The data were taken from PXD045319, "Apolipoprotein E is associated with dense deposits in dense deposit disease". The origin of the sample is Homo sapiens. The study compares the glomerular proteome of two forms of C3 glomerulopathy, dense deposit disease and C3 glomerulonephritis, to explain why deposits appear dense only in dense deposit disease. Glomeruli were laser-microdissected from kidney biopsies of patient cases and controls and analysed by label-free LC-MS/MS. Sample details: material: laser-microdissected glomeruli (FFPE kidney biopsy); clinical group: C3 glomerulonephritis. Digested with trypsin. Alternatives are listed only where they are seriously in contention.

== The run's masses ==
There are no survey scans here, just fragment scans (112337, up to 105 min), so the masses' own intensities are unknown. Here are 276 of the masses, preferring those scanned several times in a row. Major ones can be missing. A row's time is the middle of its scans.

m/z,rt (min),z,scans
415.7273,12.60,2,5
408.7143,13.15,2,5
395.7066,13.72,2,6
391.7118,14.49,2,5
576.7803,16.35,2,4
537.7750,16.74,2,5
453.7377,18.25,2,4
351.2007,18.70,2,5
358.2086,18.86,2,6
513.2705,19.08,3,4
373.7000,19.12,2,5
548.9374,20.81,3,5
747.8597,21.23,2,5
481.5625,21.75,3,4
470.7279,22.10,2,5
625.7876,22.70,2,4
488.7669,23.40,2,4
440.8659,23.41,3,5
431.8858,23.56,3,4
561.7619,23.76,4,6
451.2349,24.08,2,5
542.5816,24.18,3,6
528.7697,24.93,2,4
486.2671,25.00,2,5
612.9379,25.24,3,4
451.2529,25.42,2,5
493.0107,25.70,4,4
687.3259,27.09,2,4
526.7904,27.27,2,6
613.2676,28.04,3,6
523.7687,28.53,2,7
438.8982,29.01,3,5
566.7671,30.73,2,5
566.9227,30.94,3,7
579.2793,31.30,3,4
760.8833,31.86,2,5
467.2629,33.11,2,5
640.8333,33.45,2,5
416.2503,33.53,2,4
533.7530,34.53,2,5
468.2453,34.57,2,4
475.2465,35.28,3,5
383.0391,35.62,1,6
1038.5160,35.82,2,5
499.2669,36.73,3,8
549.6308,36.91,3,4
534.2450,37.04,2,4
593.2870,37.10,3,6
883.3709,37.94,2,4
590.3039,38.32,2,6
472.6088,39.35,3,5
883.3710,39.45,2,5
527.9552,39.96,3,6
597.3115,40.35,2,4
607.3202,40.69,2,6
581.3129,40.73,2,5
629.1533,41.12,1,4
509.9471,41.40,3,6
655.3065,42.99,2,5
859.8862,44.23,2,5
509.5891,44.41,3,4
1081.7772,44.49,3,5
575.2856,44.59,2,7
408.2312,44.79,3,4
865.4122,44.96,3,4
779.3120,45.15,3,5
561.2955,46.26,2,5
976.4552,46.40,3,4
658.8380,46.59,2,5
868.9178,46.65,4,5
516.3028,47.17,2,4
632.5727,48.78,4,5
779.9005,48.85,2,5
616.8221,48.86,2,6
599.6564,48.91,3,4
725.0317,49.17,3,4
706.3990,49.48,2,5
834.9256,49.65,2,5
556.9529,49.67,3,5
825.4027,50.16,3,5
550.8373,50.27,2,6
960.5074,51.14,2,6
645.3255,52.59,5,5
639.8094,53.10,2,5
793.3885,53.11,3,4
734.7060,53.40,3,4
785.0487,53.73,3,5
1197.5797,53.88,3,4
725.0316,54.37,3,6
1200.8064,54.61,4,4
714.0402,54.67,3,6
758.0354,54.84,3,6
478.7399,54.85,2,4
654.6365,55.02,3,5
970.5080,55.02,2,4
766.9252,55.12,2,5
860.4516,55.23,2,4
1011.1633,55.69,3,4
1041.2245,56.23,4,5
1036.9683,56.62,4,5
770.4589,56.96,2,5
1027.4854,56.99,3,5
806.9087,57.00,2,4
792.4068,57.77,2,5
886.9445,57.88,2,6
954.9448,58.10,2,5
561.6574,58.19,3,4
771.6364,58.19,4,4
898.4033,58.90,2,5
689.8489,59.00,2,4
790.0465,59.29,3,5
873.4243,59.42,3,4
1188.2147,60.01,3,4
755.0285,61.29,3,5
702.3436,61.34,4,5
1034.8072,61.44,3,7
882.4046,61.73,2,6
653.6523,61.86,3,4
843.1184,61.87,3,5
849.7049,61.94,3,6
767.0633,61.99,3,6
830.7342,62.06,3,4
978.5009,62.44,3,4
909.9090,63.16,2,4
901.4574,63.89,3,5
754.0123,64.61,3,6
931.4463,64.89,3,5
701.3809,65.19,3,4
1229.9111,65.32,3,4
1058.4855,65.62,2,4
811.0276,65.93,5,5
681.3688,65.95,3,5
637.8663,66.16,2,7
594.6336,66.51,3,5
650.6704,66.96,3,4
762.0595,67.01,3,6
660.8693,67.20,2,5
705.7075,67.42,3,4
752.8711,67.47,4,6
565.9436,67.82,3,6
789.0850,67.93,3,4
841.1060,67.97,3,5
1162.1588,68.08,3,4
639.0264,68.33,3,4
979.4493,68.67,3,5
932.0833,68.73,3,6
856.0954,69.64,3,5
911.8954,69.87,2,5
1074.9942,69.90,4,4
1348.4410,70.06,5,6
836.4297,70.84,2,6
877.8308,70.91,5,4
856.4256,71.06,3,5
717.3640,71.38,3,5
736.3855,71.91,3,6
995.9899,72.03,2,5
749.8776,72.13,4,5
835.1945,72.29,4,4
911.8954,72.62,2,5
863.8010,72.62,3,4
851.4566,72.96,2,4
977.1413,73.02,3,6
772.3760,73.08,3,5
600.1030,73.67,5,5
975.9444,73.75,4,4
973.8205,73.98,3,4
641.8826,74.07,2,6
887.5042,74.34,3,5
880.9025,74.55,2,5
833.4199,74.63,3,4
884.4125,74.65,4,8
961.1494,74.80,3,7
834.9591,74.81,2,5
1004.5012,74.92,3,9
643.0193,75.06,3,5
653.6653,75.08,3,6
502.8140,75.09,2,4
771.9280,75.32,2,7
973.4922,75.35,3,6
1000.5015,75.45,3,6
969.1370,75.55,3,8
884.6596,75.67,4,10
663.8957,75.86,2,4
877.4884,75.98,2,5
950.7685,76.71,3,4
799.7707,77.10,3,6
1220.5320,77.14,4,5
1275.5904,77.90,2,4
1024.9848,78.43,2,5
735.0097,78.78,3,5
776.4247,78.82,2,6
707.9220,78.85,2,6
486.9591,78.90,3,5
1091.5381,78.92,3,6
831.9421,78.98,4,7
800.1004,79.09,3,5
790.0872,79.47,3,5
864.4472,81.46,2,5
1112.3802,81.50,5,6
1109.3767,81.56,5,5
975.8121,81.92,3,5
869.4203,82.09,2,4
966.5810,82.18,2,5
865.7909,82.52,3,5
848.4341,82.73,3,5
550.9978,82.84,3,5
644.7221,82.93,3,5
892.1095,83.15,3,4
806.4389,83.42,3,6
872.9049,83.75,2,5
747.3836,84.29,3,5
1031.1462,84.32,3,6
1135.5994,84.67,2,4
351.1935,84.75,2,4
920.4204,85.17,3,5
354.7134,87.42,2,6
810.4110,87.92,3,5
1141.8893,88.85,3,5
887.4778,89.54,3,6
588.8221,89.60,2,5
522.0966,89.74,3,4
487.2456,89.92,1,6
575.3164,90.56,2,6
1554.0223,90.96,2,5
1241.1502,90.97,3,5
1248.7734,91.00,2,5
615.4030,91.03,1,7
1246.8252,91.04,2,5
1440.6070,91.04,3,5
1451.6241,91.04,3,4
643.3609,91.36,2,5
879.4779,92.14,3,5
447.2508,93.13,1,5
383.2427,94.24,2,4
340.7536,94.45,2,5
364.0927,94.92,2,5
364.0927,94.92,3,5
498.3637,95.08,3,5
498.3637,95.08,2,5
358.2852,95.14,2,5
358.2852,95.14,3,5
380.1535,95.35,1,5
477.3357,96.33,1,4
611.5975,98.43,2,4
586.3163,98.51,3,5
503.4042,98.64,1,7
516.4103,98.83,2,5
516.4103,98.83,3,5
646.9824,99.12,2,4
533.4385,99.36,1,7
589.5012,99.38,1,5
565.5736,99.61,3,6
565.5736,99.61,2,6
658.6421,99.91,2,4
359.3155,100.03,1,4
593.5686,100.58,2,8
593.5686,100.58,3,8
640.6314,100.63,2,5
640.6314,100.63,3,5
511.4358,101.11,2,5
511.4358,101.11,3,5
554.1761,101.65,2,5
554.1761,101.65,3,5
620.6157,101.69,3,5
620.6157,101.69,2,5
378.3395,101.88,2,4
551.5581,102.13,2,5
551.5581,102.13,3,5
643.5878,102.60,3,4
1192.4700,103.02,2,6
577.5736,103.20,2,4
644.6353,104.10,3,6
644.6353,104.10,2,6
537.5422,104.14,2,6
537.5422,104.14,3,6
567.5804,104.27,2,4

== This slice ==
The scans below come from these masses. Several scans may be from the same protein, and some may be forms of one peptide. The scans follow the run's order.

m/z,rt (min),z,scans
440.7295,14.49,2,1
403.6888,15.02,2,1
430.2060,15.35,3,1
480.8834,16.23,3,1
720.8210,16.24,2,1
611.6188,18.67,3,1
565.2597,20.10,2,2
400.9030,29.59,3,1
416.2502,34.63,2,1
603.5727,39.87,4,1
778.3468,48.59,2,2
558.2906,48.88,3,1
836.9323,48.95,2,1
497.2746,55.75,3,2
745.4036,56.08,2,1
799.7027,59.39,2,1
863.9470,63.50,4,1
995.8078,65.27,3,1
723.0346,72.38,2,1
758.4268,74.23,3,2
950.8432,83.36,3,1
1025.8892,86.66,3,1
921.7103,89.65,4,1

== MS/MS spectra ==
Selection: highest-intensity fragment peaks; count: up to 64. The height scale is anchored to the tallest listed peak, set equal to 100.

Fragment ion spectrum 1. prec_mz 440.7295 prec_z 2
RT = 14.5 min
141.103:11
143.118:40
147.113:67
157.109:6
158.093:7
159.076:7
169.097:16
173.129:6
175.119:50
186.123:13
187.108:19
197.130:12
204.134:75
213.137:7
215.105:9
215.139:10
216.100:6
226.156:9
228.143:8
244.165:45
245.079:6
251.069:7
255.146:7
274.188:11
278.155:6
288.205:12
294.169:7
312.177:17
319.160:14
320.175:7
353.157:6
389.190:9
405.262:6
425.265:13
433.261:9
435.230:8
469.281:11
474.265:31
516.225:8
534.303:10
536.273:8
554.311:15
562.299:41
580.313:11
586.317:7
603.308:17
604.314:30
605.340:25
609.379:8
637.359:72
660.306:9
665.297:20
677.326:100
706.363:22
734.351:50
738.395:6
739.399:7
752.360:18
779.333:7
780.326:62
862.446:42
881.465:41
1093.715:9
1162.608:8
Matches:
1) RYLEN(+0.98)GK, near certain
From: HLA class I histocompatibility antigen, B alpha chain (HLA-B, P01889) (or a close relative)
Identified fragments:
ion	m/z
y1+	147.113
y2-H2O+	186.123
y2-NH3+	187.108
y2+	204.134
y3+	319.160
b2+	320.175
a3+	405.262
b3+	433.261
a4+	534.303
b4+	562.299
b5-NH3+	660.306
b5+	677.326
b6+	734.351

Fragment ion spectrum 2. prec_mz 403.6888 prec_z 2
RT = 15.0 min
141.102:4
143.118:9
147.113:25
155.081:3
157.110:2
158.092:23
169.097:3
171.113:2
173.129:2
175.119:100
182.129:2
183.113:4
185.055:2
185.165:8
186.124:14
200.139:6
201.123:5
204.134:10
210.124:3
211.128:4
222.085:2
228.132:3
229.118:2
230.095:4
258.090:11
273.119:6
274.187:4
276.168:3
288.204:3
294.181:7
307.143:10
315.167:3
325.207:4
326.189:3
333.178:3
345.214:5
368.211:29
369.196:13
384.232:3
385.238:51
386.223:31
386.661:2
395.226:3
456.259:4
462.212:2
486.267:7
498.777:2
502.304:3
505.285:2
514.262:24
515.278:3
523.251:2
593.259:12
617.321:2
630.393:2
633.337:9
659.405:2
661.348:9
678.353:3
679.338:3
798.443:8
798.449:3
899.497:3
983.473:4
Matches:
1) NVMEEGK, very likely
From: Coatomer subunit beta' (COPB2, P35606)
Identified fragments:
ion	m/z
y1+	147.113
a2+	186.124
y2+	204.134
y3-H2O+	315.167
y3+	333.178
y5+	593.259

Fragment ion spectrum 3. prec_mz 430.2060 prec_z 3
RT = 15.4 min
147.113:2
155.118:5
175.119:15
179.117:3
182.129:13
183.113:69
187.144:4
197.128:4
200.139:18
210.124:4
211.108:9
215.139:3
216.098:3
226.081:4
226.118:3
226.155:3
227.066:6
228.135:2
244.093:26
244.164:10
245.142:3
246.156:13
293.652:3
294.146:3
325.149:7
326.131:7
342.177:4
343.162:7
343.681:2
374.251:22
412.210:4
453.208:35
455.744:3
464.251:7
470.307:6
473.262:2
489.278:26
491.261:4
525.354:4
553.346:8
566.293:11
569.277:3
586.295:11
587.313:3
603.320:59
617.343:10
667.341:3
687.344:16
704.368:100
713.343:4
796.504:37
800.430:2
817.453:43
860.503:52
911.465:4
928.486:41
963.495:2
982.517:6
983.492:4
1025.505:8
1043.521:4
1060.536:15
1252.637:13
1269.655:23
Matches:
1) DDQVFPMNPPK selected as M+1, long shot
2) DQDVFPMNPPK selected as M+1, long shot
Two adjacent residues could be the other way round.
From: Myosin-2 (MYH2, Q9UKX2) (or a close relative), if the peptide is right
Identified fragments for the leading candidate:
ion	m/z
y1+	147.113
y2-H2O+	226.155
y4++	228.135
y2+	244.164
y5++	293.652
y6++	342.177
y5-NH3+	569.277
y5+	586.295

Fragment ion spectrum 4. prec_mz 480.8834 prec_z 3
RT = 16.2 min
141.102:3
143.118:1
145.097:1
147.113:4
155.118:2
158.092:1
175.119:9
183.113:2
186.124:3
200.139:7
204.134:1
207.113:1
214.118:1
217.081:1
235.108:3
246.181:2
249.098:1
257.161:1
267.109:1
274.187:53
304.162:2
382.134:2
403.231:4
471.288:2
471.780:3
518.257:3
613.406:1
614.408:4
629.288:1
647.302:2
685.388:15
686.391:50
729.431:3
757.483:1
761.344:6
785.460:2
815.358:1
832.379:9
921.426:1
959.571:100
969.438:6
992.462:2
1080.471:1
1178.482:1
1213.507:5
Matches:
1) NIDEHANEDVER, near certain
From: Ras-related protein Rab-10 (RAB10, P61026)
Identified fragments:
ion	m/z
y1-NH3+	158.092
y1+	175.119
a2+	200.139
y2+	304.162
y3+	403.231
y4+	518.257
y5-H2O+	629.288
y5+	647.302
y6+	761.344
y7-NH3+	815.358
y7+	832.379
y8+	969.438
y9-H2O+	1080.471
y10+	1213.507

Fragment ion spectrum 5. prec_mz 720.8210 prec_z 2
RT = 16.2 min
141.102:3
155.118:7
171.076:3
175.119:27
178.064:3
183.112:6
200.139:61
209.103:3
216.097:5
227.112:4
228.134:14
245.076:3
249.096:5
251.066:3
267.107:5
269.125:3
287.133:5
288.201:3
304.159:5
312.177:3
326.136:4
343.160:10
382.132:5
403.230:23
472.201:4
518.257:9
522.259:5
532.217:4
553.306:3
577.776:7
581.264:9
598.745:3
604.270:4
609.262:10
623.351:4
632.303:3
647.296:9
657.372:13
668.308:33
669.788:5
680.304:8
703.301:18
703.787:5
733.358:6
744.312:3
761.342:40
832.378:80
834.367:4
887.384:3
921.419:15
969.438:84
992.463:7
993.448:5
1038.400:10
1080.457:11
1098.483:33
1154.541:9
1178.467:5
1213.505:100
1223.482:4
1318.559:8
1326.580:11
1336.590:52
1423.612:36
The same neutral mass as scan 4, in a different charge state and at about the same time. Recurring here: scan 4's y2+, y3+, y4+, y5+, y6+, y7+, y8+ and y10+.
Matches:
1) NIDEHANEDVER, near certain
From: Ras-related protein Rab-10 (RAB10, P61026)
Identified fragments:
ion	m/z
y1+	175.119
a2+	200.139
int. HA	209.103
b2+	228.134
int. DE	245.076
int. EH-H2O	249.096
int. EH	267.107
y2-NH3+	287.133
y2+	304.159
b3-NH3+	326.136
b3+	343.160
int. DEH	382.132
y3+	403.230
b4+	472.201
y4+	518.257
a5+	581.264
y10-NH3++	598.745
b5+	609.262
y5+	647.296
b6+	680.304
y6-NH3+	744.312
y6+	761.342
y7+	832.378
y8+	969.438
b9+	1038.400
y9-H2O+	1080.457
y9+	1098.483
y10+	1213.505
y11+	1326.580

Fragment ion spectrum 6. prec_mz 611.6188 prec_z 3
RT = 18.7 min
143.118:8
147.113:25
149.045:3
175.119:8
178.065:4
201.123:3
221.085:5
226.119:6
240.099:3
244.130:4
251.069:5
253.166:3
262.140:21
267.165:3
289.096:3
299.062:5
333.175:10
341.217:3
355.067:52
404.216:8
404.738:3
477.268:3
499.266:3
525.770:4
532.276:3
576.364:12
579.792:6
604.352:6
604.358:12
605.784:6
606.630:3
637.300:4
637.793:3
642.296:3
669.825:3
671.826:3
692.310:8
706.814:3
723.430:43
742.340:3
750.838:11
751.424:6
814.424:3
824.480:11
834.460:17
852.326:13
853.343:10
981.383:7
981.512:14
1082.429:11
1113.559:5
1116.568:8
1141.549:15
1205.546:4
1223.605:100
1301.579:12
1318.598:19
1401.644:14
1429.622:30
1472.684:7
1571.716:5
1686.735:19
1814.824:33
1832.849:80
Matches: unassigned

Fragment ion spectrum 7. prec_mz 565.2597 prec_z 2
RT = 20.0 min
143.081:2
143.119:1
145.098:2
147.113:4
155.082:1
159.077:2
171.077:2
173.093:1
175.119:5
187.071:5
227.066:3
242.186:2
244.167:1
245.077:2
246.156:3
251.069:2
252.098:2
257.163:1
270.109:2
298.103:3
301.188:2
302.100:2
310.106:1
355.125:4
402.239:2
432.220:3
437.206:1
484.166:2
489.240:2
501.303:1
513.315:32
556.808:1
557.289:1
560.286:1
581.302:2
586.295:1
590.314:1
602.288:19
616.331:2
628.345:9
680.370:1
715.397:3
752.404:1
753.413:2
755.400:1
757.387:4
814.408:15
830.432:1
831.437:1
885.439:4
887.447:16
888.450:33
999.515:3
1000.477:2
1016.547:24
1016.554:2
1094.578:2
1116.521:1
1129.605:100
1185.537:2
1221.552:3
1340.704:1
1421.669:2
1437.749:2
Matches:
1) EN(+0.98)AGEDPGLAR, near certain
From: Dermcidin (DCD, P81605), a common contaminant
Identified fragments:
ion	m/z
y1+	175.119
b2-H2O+	227.066
b2+	245.077
y2+	246.156
y5++	257.163
int. DPG	270.109
b3-H2O+	298.103
int. GED	302.100
b4-H2O+	355.125
b5-H2O+	484.166
y5+	513.315
y6+	628.345
y7+	757.387
y8+	814.408
y9+	885.439
y10+	1000.477

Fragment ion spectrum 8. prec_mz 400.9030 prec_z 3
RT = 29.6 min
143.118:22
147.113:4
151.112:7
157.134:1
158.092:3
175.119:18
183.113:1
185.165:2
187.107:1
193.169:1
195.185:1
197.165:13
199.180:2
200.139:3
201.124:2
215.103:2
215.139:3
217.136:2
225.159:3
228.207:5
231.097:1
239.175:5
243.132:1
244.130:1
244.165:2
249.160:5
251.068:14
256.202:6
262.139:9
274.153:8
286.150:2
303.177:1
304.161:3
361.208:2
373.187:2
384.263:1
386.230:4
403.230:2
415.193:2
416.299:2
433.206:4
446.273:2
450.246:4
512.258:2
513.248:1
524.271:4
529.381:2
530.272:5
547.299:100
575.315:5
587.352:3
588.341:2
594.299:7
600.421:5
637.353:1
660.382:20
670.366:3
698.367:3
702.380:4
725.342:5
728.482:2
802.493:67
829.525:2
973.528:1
Matches:
1) LEETQALLRK, very likely
From: Dynactin subunit 1 (DCTN1, Q14203)
Identified fragments:
ion	m/z
y1+	147.113
y3-NH3++	200.139
a2+	215.139
b2+	243.132
y3+	416.299
y4+	529.381
y5+	600.421
y6+	728.482
y7+	829.525

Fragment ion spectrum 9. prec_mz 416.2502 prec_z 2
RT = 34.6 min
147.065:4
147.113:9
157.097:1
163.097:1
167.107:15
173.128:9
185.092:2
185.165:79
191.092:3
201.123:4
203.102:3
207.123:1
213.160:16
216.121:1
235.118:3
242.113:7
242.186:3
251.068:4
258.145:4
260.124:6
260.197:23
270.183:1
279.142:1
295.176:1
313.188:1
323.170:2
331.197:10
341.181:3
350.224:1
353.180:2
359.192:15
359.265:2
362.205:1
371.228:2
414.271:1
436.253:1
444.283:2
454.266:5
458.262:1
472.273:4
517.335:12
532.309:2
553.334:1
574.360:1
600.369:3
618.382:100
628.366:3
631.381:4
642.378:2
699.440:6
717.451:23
Matches:
1) VTGLKEGK, toss-up
2) SLVGLGGTK, long shot
The evidence is split between these peptides.
From: Titin (TTN, Q8WZ42), if the peptide is right
Identified fragments for the leading candidate:
ion	m/z
y1+	147.113
a2+	173.128
b2+	201.123
b3+	258.145
b4+	371.228
y5+	574.360
a6+	600.369
b6+	628.366
y6+	631.381

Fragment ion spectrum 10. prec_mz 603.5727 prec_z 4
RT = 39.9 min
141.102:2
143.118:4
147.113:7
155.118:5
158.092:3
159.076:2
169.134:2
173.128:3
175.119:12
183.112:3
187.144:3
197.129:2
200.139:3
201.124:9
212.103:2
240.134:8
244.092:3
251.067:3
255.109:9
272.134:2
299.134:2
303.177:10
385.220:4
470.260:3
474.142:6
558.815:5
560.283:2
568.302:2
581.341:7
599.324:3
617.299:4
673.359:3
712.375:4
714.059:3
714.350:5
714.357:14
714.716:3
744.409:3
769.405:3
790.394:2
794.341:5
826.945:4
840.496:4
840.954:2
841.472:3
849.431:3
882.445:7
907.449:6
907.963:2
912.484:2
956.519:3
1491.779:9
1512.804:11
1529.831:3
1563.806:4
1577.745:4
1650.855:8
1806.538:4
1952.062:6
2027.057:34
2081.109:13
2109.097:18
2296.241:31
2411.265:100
Matches:
1) DRIPVYSAFRAPRPAPGGAEQR, near certain
From: Endonuclease domain-containing 1 protein (ENDOD1, O94919)
Identified fragments:
ion	m/z
y1-NH3+	158.092
int. SA	159.076
int. PV-CO	169.134
y1+	175.119
int. PV	197.129
int. PGG	212.103
b2-NH3+	255.109
b2+	272.134
y2+	303.177
b3+	385.220
y5+	560.283
y11++	568.302
b5+	581.341
p-NH3++++	599.324
y6+	617.299
y13-NH3++	673.359
y20+++	714.059
y7+	714.350
b6+	744.409
b15-NH3++	840.954
y9+	882.445
y17-NH3++	907.449
y14-H2O+	1491.779
b13-NH3+	1512.804
b13+	1529.831
y15-NH3+	1563.806
y16-NH3+	1650.855
y19+	2027.057
a20+	2081.109
b20+	2109.097
y21+	2296.241
p+	2411.265

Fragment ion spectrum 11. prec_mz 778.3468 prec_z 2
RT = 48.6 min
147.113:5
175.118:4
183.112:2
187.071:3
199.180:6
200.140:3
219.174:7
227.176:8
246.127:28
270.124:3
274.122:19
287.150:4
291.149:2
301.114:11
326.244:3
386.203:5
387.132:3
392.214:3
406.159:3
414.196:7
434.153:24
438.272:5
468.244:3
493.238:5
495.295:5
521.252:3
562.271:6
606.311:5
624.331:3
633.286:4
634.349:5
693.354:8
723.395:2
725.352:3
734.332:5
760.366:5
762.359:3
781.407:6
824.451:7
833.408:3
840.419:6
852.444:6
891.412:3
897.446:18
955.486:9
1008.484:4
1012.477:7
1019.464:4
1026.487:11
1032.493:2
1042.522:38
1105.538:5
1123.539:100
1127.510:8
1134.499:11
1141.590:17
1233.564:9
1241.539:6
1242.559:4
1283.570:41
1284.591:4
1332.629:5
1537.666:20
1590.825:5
Matches:
1) QWNN(+0.98)C(+57.02)AFLESSAK, likely
2) QWN(+0.98)NC(+57.02)AFLESSAK, long shot
Same sequence; the site is what is uncertain.
From: Ras-related protein Rap-1b (RAP1B, P61224) (or a close relative)
Identified fragments for the leading candidate:
ion	m/z
y1+	147.113
y2-H2O+	200.140
a2+	287.150
y4+	392.214
y5+	521.252
y6+	634.349
y7+	781.407
y8+	852.444
y9+	1012.477
y10+	1127.510
y11+	1241.539

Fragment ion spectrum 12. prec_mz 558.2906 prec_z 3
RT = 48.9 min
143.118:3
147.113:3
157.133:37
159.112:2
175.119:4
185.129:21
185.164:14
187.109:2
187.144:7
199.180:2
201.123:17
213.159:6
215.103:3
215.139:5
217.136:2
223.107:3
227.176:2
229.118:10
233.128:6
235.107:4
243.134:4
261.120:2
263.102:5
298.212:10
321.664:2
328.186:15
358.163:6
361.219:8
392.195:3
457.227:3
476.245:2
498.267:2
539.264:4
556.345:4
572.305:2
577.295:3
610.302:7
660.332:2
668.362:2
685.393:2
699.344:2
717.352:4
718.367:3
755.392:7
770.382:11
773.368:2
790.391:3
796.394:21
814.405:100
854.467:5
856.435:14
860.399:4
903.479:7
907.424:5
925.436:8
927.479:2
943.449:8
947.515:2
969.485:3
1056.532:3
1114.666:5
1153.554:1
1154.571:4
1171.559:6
Matches:
1) IAAKNALESYAFNMK selected as M+2, very likely
From: Heat shock 70 kDa protein 1-like (HSPA1L, P34931)
Identified fragments:
ion	m/z
y1+	147.113
a2+	157.133
b2+	185.129
y3+	392.195
y4+	539.264
y5+	610.302
y12-H2O++	699.344
y14-H2O++	770.382
y6+	773.368
y7+	860.399

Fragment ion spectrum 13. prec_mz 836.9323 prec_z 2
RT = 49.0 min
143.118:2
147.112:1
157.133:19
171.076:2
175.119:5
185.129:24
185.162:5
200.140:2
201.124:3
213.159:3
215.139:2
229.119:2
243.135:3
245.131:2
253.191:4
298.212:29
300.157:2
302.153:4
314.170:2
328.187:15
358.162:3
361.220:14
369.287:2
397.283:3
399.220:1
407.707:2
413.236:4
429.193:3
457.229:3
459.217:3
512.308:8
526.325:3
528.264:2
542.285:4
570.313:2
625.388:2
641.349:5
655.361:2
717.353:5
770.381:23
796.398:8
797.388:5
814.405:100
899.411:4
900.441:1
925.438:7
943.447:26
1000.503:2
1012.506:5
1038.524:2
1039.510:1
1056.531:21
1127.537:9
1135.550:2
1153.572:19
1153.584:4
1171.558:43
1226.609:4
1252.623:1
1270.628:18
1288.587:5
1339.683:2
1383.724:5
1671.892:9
Matches:
1) VIEDRDSQLRSQAR, long shot
Identified fragments:
ion	m/z
y1+	175.119
a2+	185.162
b2+	213.159
b4+	457.229
b8-H2O+	925.438
b8+	943.447
b9-H2O+	1038.524
b9-NH3+	1039.510
b9+	1056.531

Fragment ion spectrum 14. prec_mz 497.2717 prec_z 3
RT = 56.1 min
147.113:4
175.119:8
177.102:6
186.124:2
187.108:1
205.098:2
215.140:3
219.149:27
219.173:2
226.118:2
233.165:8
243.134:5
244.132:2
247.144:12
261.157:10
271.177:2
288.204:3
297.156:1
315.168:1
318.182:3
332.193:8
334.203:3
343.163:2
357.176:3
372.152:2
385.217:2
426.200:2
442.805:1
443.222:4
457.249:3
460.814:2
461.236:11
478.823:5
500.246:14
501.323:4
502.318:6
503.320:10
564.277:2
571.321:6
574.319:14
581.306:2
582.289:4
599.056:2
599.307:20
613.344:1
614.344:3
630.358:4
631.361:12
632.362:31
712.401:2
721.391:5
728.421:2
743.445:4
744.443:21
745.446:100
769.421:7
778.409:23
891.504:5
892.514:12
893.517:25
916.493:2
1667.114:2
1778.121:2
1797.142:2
Matches:
1) KQQDVLGFLEANK, near certain
From: Adapter SH3BGRL (SH3BGRL, O75368)
Identified fragments:
ion	m/z
y1+	147.113
y2-NH3+	244.132
y2+	261.157
y3-NH3+	315.168
int. LGF	318.182
y3+	332.193
int. QDV	343.163
int. QQD	372.152
b3+	385.217
y4-H2O+	443.222
y4+	461.236
b4+	500.246
a5+	571.321
y5+	574.319
b5-H2O+	581.306
b5-NH3+	582.289
b5+	599.307
b6+	712.401
y6+	721.391
b7+	769.421
y7+	778.409
y8+	891.504
b8+	916.493

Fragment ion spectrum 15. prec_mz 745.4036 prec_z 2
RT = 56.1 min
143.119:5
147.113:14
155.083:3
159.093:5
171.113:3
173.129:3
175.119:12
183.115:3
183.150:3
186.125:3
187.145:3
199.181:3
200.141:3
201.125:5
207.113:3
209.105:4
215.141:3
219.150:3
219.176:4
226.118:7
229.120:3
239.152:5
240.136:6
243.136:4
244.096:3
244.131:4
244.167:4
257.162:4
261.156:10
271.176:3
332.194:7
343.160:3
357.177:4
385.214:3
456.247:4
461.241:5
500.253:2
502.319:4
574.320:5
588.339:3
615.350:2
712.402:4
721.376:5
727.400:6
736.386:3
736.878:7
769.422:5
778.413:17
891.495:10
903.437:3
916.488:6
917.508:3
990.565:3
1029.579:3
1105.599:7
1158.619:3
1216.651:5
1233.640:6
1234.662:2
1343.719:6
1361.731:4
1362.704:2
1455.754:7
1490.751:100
Same neutral mass as scan 14, in a different charge state and at about the same time. The peaks in common include that scan's b8+, y1+, y2+, y3+, y4+, y5+, y7+ and y8+.
Matches:
1) KQQDVLGFLEANK, near certain
From: Adapter SH3BGRL (SH3BGRL, O75368)
Identified fragments:
ion	m/z
y1+	147.113
b2-H2O+	239.152
b2-NH3+	240.136
y2-NH3+	244.131
b2+	257.162
y2+	261.156
y3+	332.194
int. QDV	343.160
int. QDVL	456.247
y4+	461.241
b4+	500.253
y5+	574.320
b6+	712.402
b7+	769.422
y7+	778.413
y8+	891.495
b8+	916.488
y9+	990.565
b9+	1029.579
y10+	1105.599
b10+	1158.619
y11+	1233.640

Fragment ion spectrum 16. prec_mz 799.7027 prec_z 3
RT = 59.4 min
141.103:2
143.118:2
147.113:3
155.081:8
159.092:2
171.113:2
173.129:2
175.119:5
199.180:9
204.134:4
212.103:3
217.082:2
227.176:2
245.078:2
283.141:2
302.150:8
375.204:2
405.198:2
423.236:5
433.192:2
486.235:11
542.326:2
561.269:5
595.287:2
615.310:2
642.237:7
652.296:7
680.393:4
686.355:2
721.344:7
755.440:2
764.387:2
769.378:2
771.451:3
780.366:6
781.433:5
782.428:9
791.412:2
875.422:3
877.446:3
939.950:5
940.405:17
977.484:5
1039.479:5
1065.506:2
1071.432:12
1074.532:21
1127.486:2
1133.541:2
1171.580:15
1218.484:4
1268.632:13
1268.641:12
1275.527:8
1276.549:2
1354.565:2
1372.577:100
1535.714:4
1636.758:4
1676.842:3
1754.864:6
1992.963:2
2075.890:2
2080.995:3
Matches:
1) DEDPNAPPYQPPPPFTAPMEGK selected as M+2, very likely
From: Dystroglycan 1 (DAG1, Q14118)
Identified fragments:
ion	m/z
y1+	147.113
y2+	204.134
a2+	217.082
b2+	245.078
int. PNA	283.141
int. PPYQ	486.235
y5+	561.269
b6+	642.237
y16++	877.446
y9+	977.484
y10+	1074.532
b10+	1127.486
y11+	1171.580
y12+	1268.632

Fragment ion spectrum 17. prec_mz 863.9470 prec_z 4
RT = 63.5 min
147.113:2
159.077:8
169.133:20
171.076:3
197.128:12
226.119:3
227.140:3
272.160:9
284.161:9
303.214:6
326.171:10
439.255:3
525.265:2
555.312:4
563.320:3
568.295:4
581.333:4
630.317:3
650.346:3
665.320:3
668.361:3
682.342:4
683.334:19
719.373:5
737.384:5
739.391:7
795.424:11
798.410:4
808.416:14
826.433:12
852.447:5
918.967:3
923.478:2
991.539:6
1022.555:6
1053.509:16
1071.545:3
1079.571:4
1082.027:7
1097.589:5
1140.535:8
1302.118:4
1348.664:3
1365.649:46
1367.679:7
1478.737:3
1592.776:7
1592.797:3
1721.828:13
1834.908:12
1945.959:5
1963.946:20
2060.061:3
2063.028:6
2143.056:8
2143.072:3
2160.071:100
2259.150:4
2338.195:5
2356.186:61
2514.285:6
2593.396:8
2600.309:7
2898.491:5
Matches:
1) SALPVSPSISSAPVPVEIENLPQSPGTDQHDRK, near certain
From: Band 4.1-like protein 5 (EPB41L5, Q9HCM4)
Identified fragments:
ion	m/z
y1+	147.113
b2+	159.077
int. PV-CO	169.133
int. PV	197.128
int. PQ	226.119
b3+	272.160
int. PVS	284.161
y2+	303.214
int. PVE	326.171
int. PVEI	439.255
b6+	555.312
int. PVEIE	568.295
int. PVSPSI	581.333
int. PVEIEN	682.342
y12++	683.334
b8+	739.391
y9+	1053.509
y19-H2O++	1071.545
b12-H2O+	1079.571
b12+	1097.589
y10+	1140.535
y12+	1365.649
y13+	1478.737
y14+	1592.776
y15+	1721.828
y16+	1834.908
y17-H2O+	1945.959
y17+	1963.946
y18+	2063.028
y19-NH3+	2143.056
y19+	2160.071
y20+	2259.150
y21-H2O+	2338.195
y21+	2356.186
y23+	2514.285
b29+	2898.491

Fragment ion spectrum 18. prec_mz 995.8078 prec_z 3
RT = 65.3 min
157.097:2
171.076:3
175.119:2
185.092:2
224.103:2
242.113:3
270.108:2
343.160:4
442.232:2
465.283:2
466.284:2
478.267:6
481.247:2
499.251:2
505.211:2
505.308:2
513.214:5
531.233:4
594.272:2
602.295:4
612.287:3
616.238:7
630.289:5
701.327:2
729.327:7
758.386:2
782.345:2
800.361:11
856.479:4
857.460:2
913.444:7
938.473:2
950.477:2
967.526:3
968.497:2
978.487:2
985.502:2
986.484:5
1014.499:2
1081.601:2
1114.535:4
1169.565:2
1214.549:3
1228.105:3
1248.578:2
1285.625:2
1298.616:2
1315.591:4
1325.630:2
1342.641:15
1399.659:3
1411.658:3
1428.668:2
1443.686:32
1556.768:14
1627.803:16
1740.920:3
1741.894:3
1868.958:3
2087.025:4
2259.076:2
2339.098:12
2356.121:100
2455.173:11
Matches:
1) MGPSSAVPGDSMQLAITGGNEEGFFTTRK, near certain
From: Isoform C of Fibulin-1 (FBLN1, P23142-4)
Identified fragments:
ion	m/z
int. PS-CO	157.097
int. PS	185.092
int. GPS-H2O	224.103
int. GPS	242.113
int. PGD	270.108
int. PSSA	343.160
int. PSSAV	442.232
y4+	505.308
b6-H2O+	513.214
b6+	531.233
a7+	602.295
b7-H2O+	612.287
int. PGDSMQ	616.238
b7+	630.289
y7+	856.479
y8-NH3+	968.497
y8+	985.502
y9+	1114.535
y22-H2O++	1169.565
y23++	1228.105
y11+	1285.625
y25-NH3++	1298.616
y12-NH3+	1325.630
y12+	1342.641
b15-H2O+	1411.658
y13+	1443.686
y14+	1556.768
y15+	1627.803
y16+	1740.920
y17+	1868.958
y19+	2087.025
y21+	2259.076
y22-NH3+	2339.098
y22+	2356.121
y23+	2455.173

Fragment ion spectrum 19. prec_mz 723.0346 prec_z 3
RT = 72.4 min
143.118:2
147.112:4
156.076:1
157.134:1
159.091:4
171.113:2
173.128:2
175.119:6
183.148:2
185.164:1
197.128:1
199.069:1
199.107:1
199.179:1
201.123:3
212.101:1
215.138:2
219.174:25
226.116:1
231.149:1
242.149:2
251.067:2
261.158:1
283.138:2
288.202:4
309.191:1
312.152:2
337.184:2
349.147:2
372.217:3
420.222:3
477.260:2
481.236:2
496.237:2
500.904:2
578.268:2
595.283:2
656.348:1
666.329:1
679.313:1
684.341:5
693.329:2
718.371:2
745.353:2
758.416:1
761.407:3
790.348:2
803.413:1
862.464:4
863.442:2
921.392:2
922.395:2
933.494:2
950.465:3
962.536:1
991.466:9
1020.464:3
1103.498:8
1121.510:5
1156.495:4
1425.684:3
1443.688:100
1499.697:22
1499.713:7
Matches:
1) C(+39.99)LAIHPDMVTIATGQVAGTTK, long shot
From: Echinoderm microtubule-associated protein-like 2 (EML2, O95834), if the peptide is right
Identified fragments:
ion	m/z
y1+	147.112
y5+	477.260
b5+	578.268
y8+	761.407
b7+	790.348
y9+	862.464
b8+	921.392
y10+	933.494
b9+	1020.464
b10-H2O+	1103.498
b10+	1121.510

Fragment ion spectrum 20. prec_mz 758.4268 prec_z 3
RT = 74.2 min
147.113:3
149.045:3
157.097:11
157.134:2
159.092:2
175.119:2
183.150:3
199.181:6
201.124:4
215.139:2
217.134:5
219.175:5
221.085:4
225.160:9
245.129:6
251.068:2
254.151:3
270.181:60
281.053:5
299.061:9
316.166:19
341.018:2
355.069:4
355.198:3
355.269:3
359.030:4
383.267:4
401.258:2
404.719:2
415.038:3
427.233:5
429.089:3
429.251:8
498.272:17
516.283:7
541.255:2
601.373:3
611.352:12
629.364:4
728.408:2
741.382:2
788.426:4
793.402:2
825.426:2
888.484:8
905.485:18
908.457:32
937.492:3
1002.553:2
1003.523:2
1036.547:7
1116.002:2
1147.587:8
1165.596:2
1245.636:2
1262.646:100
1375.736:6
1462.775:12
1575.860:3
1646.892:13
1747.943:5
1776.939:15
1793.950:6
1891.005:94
Matches:
1) GVLIPFALSLPEKPPRGEQGAP, near certain
From: Kelch repeat and BTB domain-containing protein 11 (KBTBD11, O94819)
Identified fragments:
ion	m/z
b2+	157.097
int. LS	201.124
int. PF-CO	217.134
int. PF	245.129
b3+	270.181
int. PFA	316.166
int. PEK	355.198
a4+	355.269
b4+	383.267
int. IPFA	429.251
int. PFALS	516.283
int. PFALSL	629.364
y15++	788.426
y8-H2O+	793.402
y17-H2O++	888.484
y9+	908.457
y18-NH3++	937.492
y19++	1002.553
y10+	1036.547
y11-H2O+	1147.587
y11+	1165.596
y12-NH3+	1245.636
y12+	1262.646
y13+	1375.736
y14+	1462.775
y15+	1575.860
y16+	1646.892
y17-NH3+	1776.939
y17+	1793.950
y18+	1891.005

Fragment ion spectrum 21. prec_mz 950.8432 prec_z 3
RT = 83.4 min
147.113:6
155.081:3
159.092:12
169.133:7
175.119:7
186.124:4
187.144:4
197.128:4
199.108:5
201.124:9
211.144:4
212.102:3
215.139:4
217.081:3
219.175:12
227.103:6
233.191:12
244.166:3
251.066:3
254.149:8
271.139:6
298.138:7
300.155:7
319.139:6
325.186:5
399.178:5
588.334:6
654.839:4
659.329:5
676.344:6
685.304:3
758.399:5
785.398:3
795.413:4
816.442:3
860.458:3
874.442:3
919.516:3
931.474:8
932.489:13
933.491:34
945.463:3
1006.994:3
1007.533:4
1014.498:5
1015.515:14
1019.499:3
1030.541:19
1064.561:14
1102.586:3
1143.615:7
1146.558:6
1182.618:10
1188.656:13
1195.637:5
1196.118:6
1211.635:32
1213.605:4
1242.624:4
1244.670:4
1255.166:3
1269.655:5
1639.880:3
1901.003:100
Matches:
1) K(+14.02)LDSLTTSFGFPVGAATLVDEVGVDVAK, long shot
From: Trifunctional enzyme subunit alpha, mitochondrial (HADHA, P40939), if the peptide is right
Identified fragments:
ion	m/z
y1+	147.113
y2-NH3+	201.124
int. PVG	254.149
int. PVGA	325.186
y6+	588.334
b12++	654.839
b16-NH3++	795.413
y8+	816.442
b8+	860.458
y9+	931.474
b9+	1007.533
y10+	1030.541
b10+	1064.561
y11+	1143.615
b11+	1211.635
y12+	1244.670
y17+	1639.880

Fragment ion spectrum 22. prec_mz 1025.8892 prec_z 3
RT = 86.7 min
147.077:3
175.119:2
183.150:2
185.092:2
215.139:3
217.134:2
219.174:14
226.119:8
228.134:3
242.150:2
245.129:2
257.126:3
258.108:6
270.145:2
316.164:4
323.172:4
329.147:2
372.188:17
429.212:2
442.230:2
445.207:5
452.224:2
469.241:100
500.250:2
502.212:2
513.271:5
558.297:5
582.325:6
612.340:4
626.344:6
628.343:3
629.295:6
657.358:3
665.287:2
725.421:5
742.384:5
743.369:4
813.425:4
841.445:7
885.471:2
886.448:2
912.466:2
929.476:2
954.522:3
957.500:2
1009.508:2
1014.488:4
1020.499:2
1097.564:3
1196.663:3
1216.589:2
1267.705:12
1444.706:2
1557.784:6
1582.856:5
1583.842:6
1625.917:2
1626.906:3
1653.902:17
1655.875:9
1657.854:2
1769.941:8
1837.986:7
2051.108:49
Matches:
1) ALQEALVLSDRAPFAAPSPFAELVLPPQQ, very likely
From: Thymidine phosphorylase (TYMP, P19971)
Identified fragments:
ion	m/z
y1+	147.077
int. PS	185.092
int. PF-CO	217.134
int. PQ	226.119
int. LQ	242.150
int. PF	245.129
y2-H2O+	257.126
y2-NH3+	258.108
int. APF	316.164
int. PPQ	323.172
int. QEA	329.147
y3+	372.188
int. PSPF	429.212
b4+	442.230
int. PFAE	445.207
y4+	469.241
int. PSPFA	500.250
b5+	513.271
int. PFAEL	558.297
y5+	582.325
b6+	626.344
int. PSPFAE	629.295
int. PFAELV	657.358
b7+	725.421
b11+	1196.663
b12+	1267.705
b15+	1582.856
b16+	1653.902
b18+	1837.986

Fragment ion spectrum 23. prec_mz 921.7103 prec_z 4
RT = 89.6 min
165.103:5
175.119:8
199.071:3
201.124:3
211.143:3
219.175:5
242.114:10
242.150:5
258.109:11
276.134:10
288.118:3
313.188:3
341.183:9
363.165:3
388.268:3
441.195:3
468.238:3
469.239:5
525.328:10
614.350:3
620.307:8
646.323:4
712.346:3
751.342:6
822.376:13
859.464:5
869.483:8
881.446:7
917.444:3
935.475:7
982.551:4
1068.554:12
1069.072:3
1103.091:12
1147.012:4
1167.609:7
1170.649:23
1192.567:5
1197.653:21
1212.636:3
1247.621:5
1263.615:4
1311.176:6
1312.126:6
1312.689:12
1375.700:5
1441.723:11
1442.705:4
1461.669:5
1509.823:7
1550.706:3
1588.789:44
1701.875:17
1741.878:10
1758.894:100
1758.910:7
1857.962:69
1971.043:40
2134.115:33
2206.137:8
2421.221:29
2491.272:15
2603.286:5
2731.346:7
Matches:
1) FQSSAVMALQEASEAYLVGLFEDTNLC(+57.02)AIHAK(+14.02)R, very likely
From: Histone H3.2 (H3C15, Q71DI3)
Identified fragments:
ion	m/z
y1+	175.119
int. LQ	242.150
int. QE	258.109
b2+	276.134
int. EAS	288.118
int. ALQ	313.188
b3+	363.165
y3+	388.268
y4+	525.328
b6+	620.307
y12-H2O++	712.346
b7+	751.342
b8+	822.376
y7+	869.483
p-NH3++++	917.444
b9+	935.475
y8+	982.551
y19++	1103.091
y20++	1167.609
b11+	1192.567
y10+	1197.653
b12+	1263.615
y23++	1311.176
y11+	1312.689
y12+	1441.723
b14-H2O+	1461.669
b15+	1550.706
y13+	1588.789
y14+	1701.875
y15-NH3+	1741.878
y15+	1758.894
y16+	1857.962
y17+	1971.043
y18+	2134.115
y21+	2421.221
y23-H2O+	2603.286
y24-H2O+	2731.346

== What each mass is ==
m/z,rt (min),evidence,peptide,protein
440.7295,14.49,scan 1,RYLEN(+0.98)GK,HLA-B (or a close relative)
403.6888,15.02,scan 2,NVMEEGK,COPB2
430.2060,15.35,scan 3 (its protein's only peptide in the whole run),DDQVFPMNPPK selected as M+1 (only a guess),"MYH2 (or a close relative), if the peptide is right (rests on one peptide)"
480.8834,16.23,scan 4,NIDEHANEDVER,RAB10
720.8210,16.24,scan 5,NIDEHANEDVER,RAB10
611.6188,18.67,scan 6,no label,-
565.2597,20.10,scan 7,EN(+0.98)AGEDPGLAR,"DCD, a contaminant"
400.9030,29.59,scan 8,LEETQALLRK,DCTN1
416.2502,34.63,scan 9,VTGLKEGK (uncertain),"TTN, if the peptide is right"
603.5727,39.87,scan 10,DRIPVYSAFRAPRPAPGGAEQR,ENDOD1
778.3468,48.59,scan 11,QWNN(+0.98)C(+57.02)AFLESSAK (site uncertain),RAP1B (or a close relative)
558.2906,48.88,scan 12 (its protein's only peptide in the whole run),IAAKNALESYAFNMK selected as M+2,HSPA1L (rests on one peptide)
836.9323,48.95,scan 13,VIEDRDSQLRSQAR (only a guess),-
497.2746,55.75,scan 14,KQQDVLGFLEANK,SH3BGRL
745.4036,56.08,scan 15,KQQDVLGFLEANK,SH3BGRL
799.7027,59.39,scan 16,DEDPNAPPYQPPPPFTAPMEGK selected as M+2,DAG1
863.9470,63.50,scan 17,SALPVSPSISSAPVPVEIENLPQSPGTDQHDRK,EPB41L5
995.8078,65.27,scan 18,MGPSSAVPGDSMQLAITGGNEEGFFTTRK,FBLN1
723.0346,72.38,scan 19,C(+39.99)LAIHPDMVTIATGQVAGTTK (only a guess),"EML2, if the peptide is right"
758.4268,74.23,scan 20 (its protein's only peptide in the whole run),GVLIPFALSLPEKPPRGEQGAP,KBTBD11 (rests on one peptide)
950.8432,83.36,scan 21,K(+14.02)LDSLTTSFGFPVGAATLVDEVGVDVAK (only a guess),"HADHA, if the peptide is right"
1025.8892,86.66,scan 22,ALQEALVLSDRAPFAAPSPFAELVLPPQQ,TYMP
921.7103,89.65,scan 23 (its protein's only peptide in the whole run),FQSSAVMALQEASEAYLVGLFEDTNLC(+57.02)AIHAK(+14.02)R,H3C15 (rests on one peptide)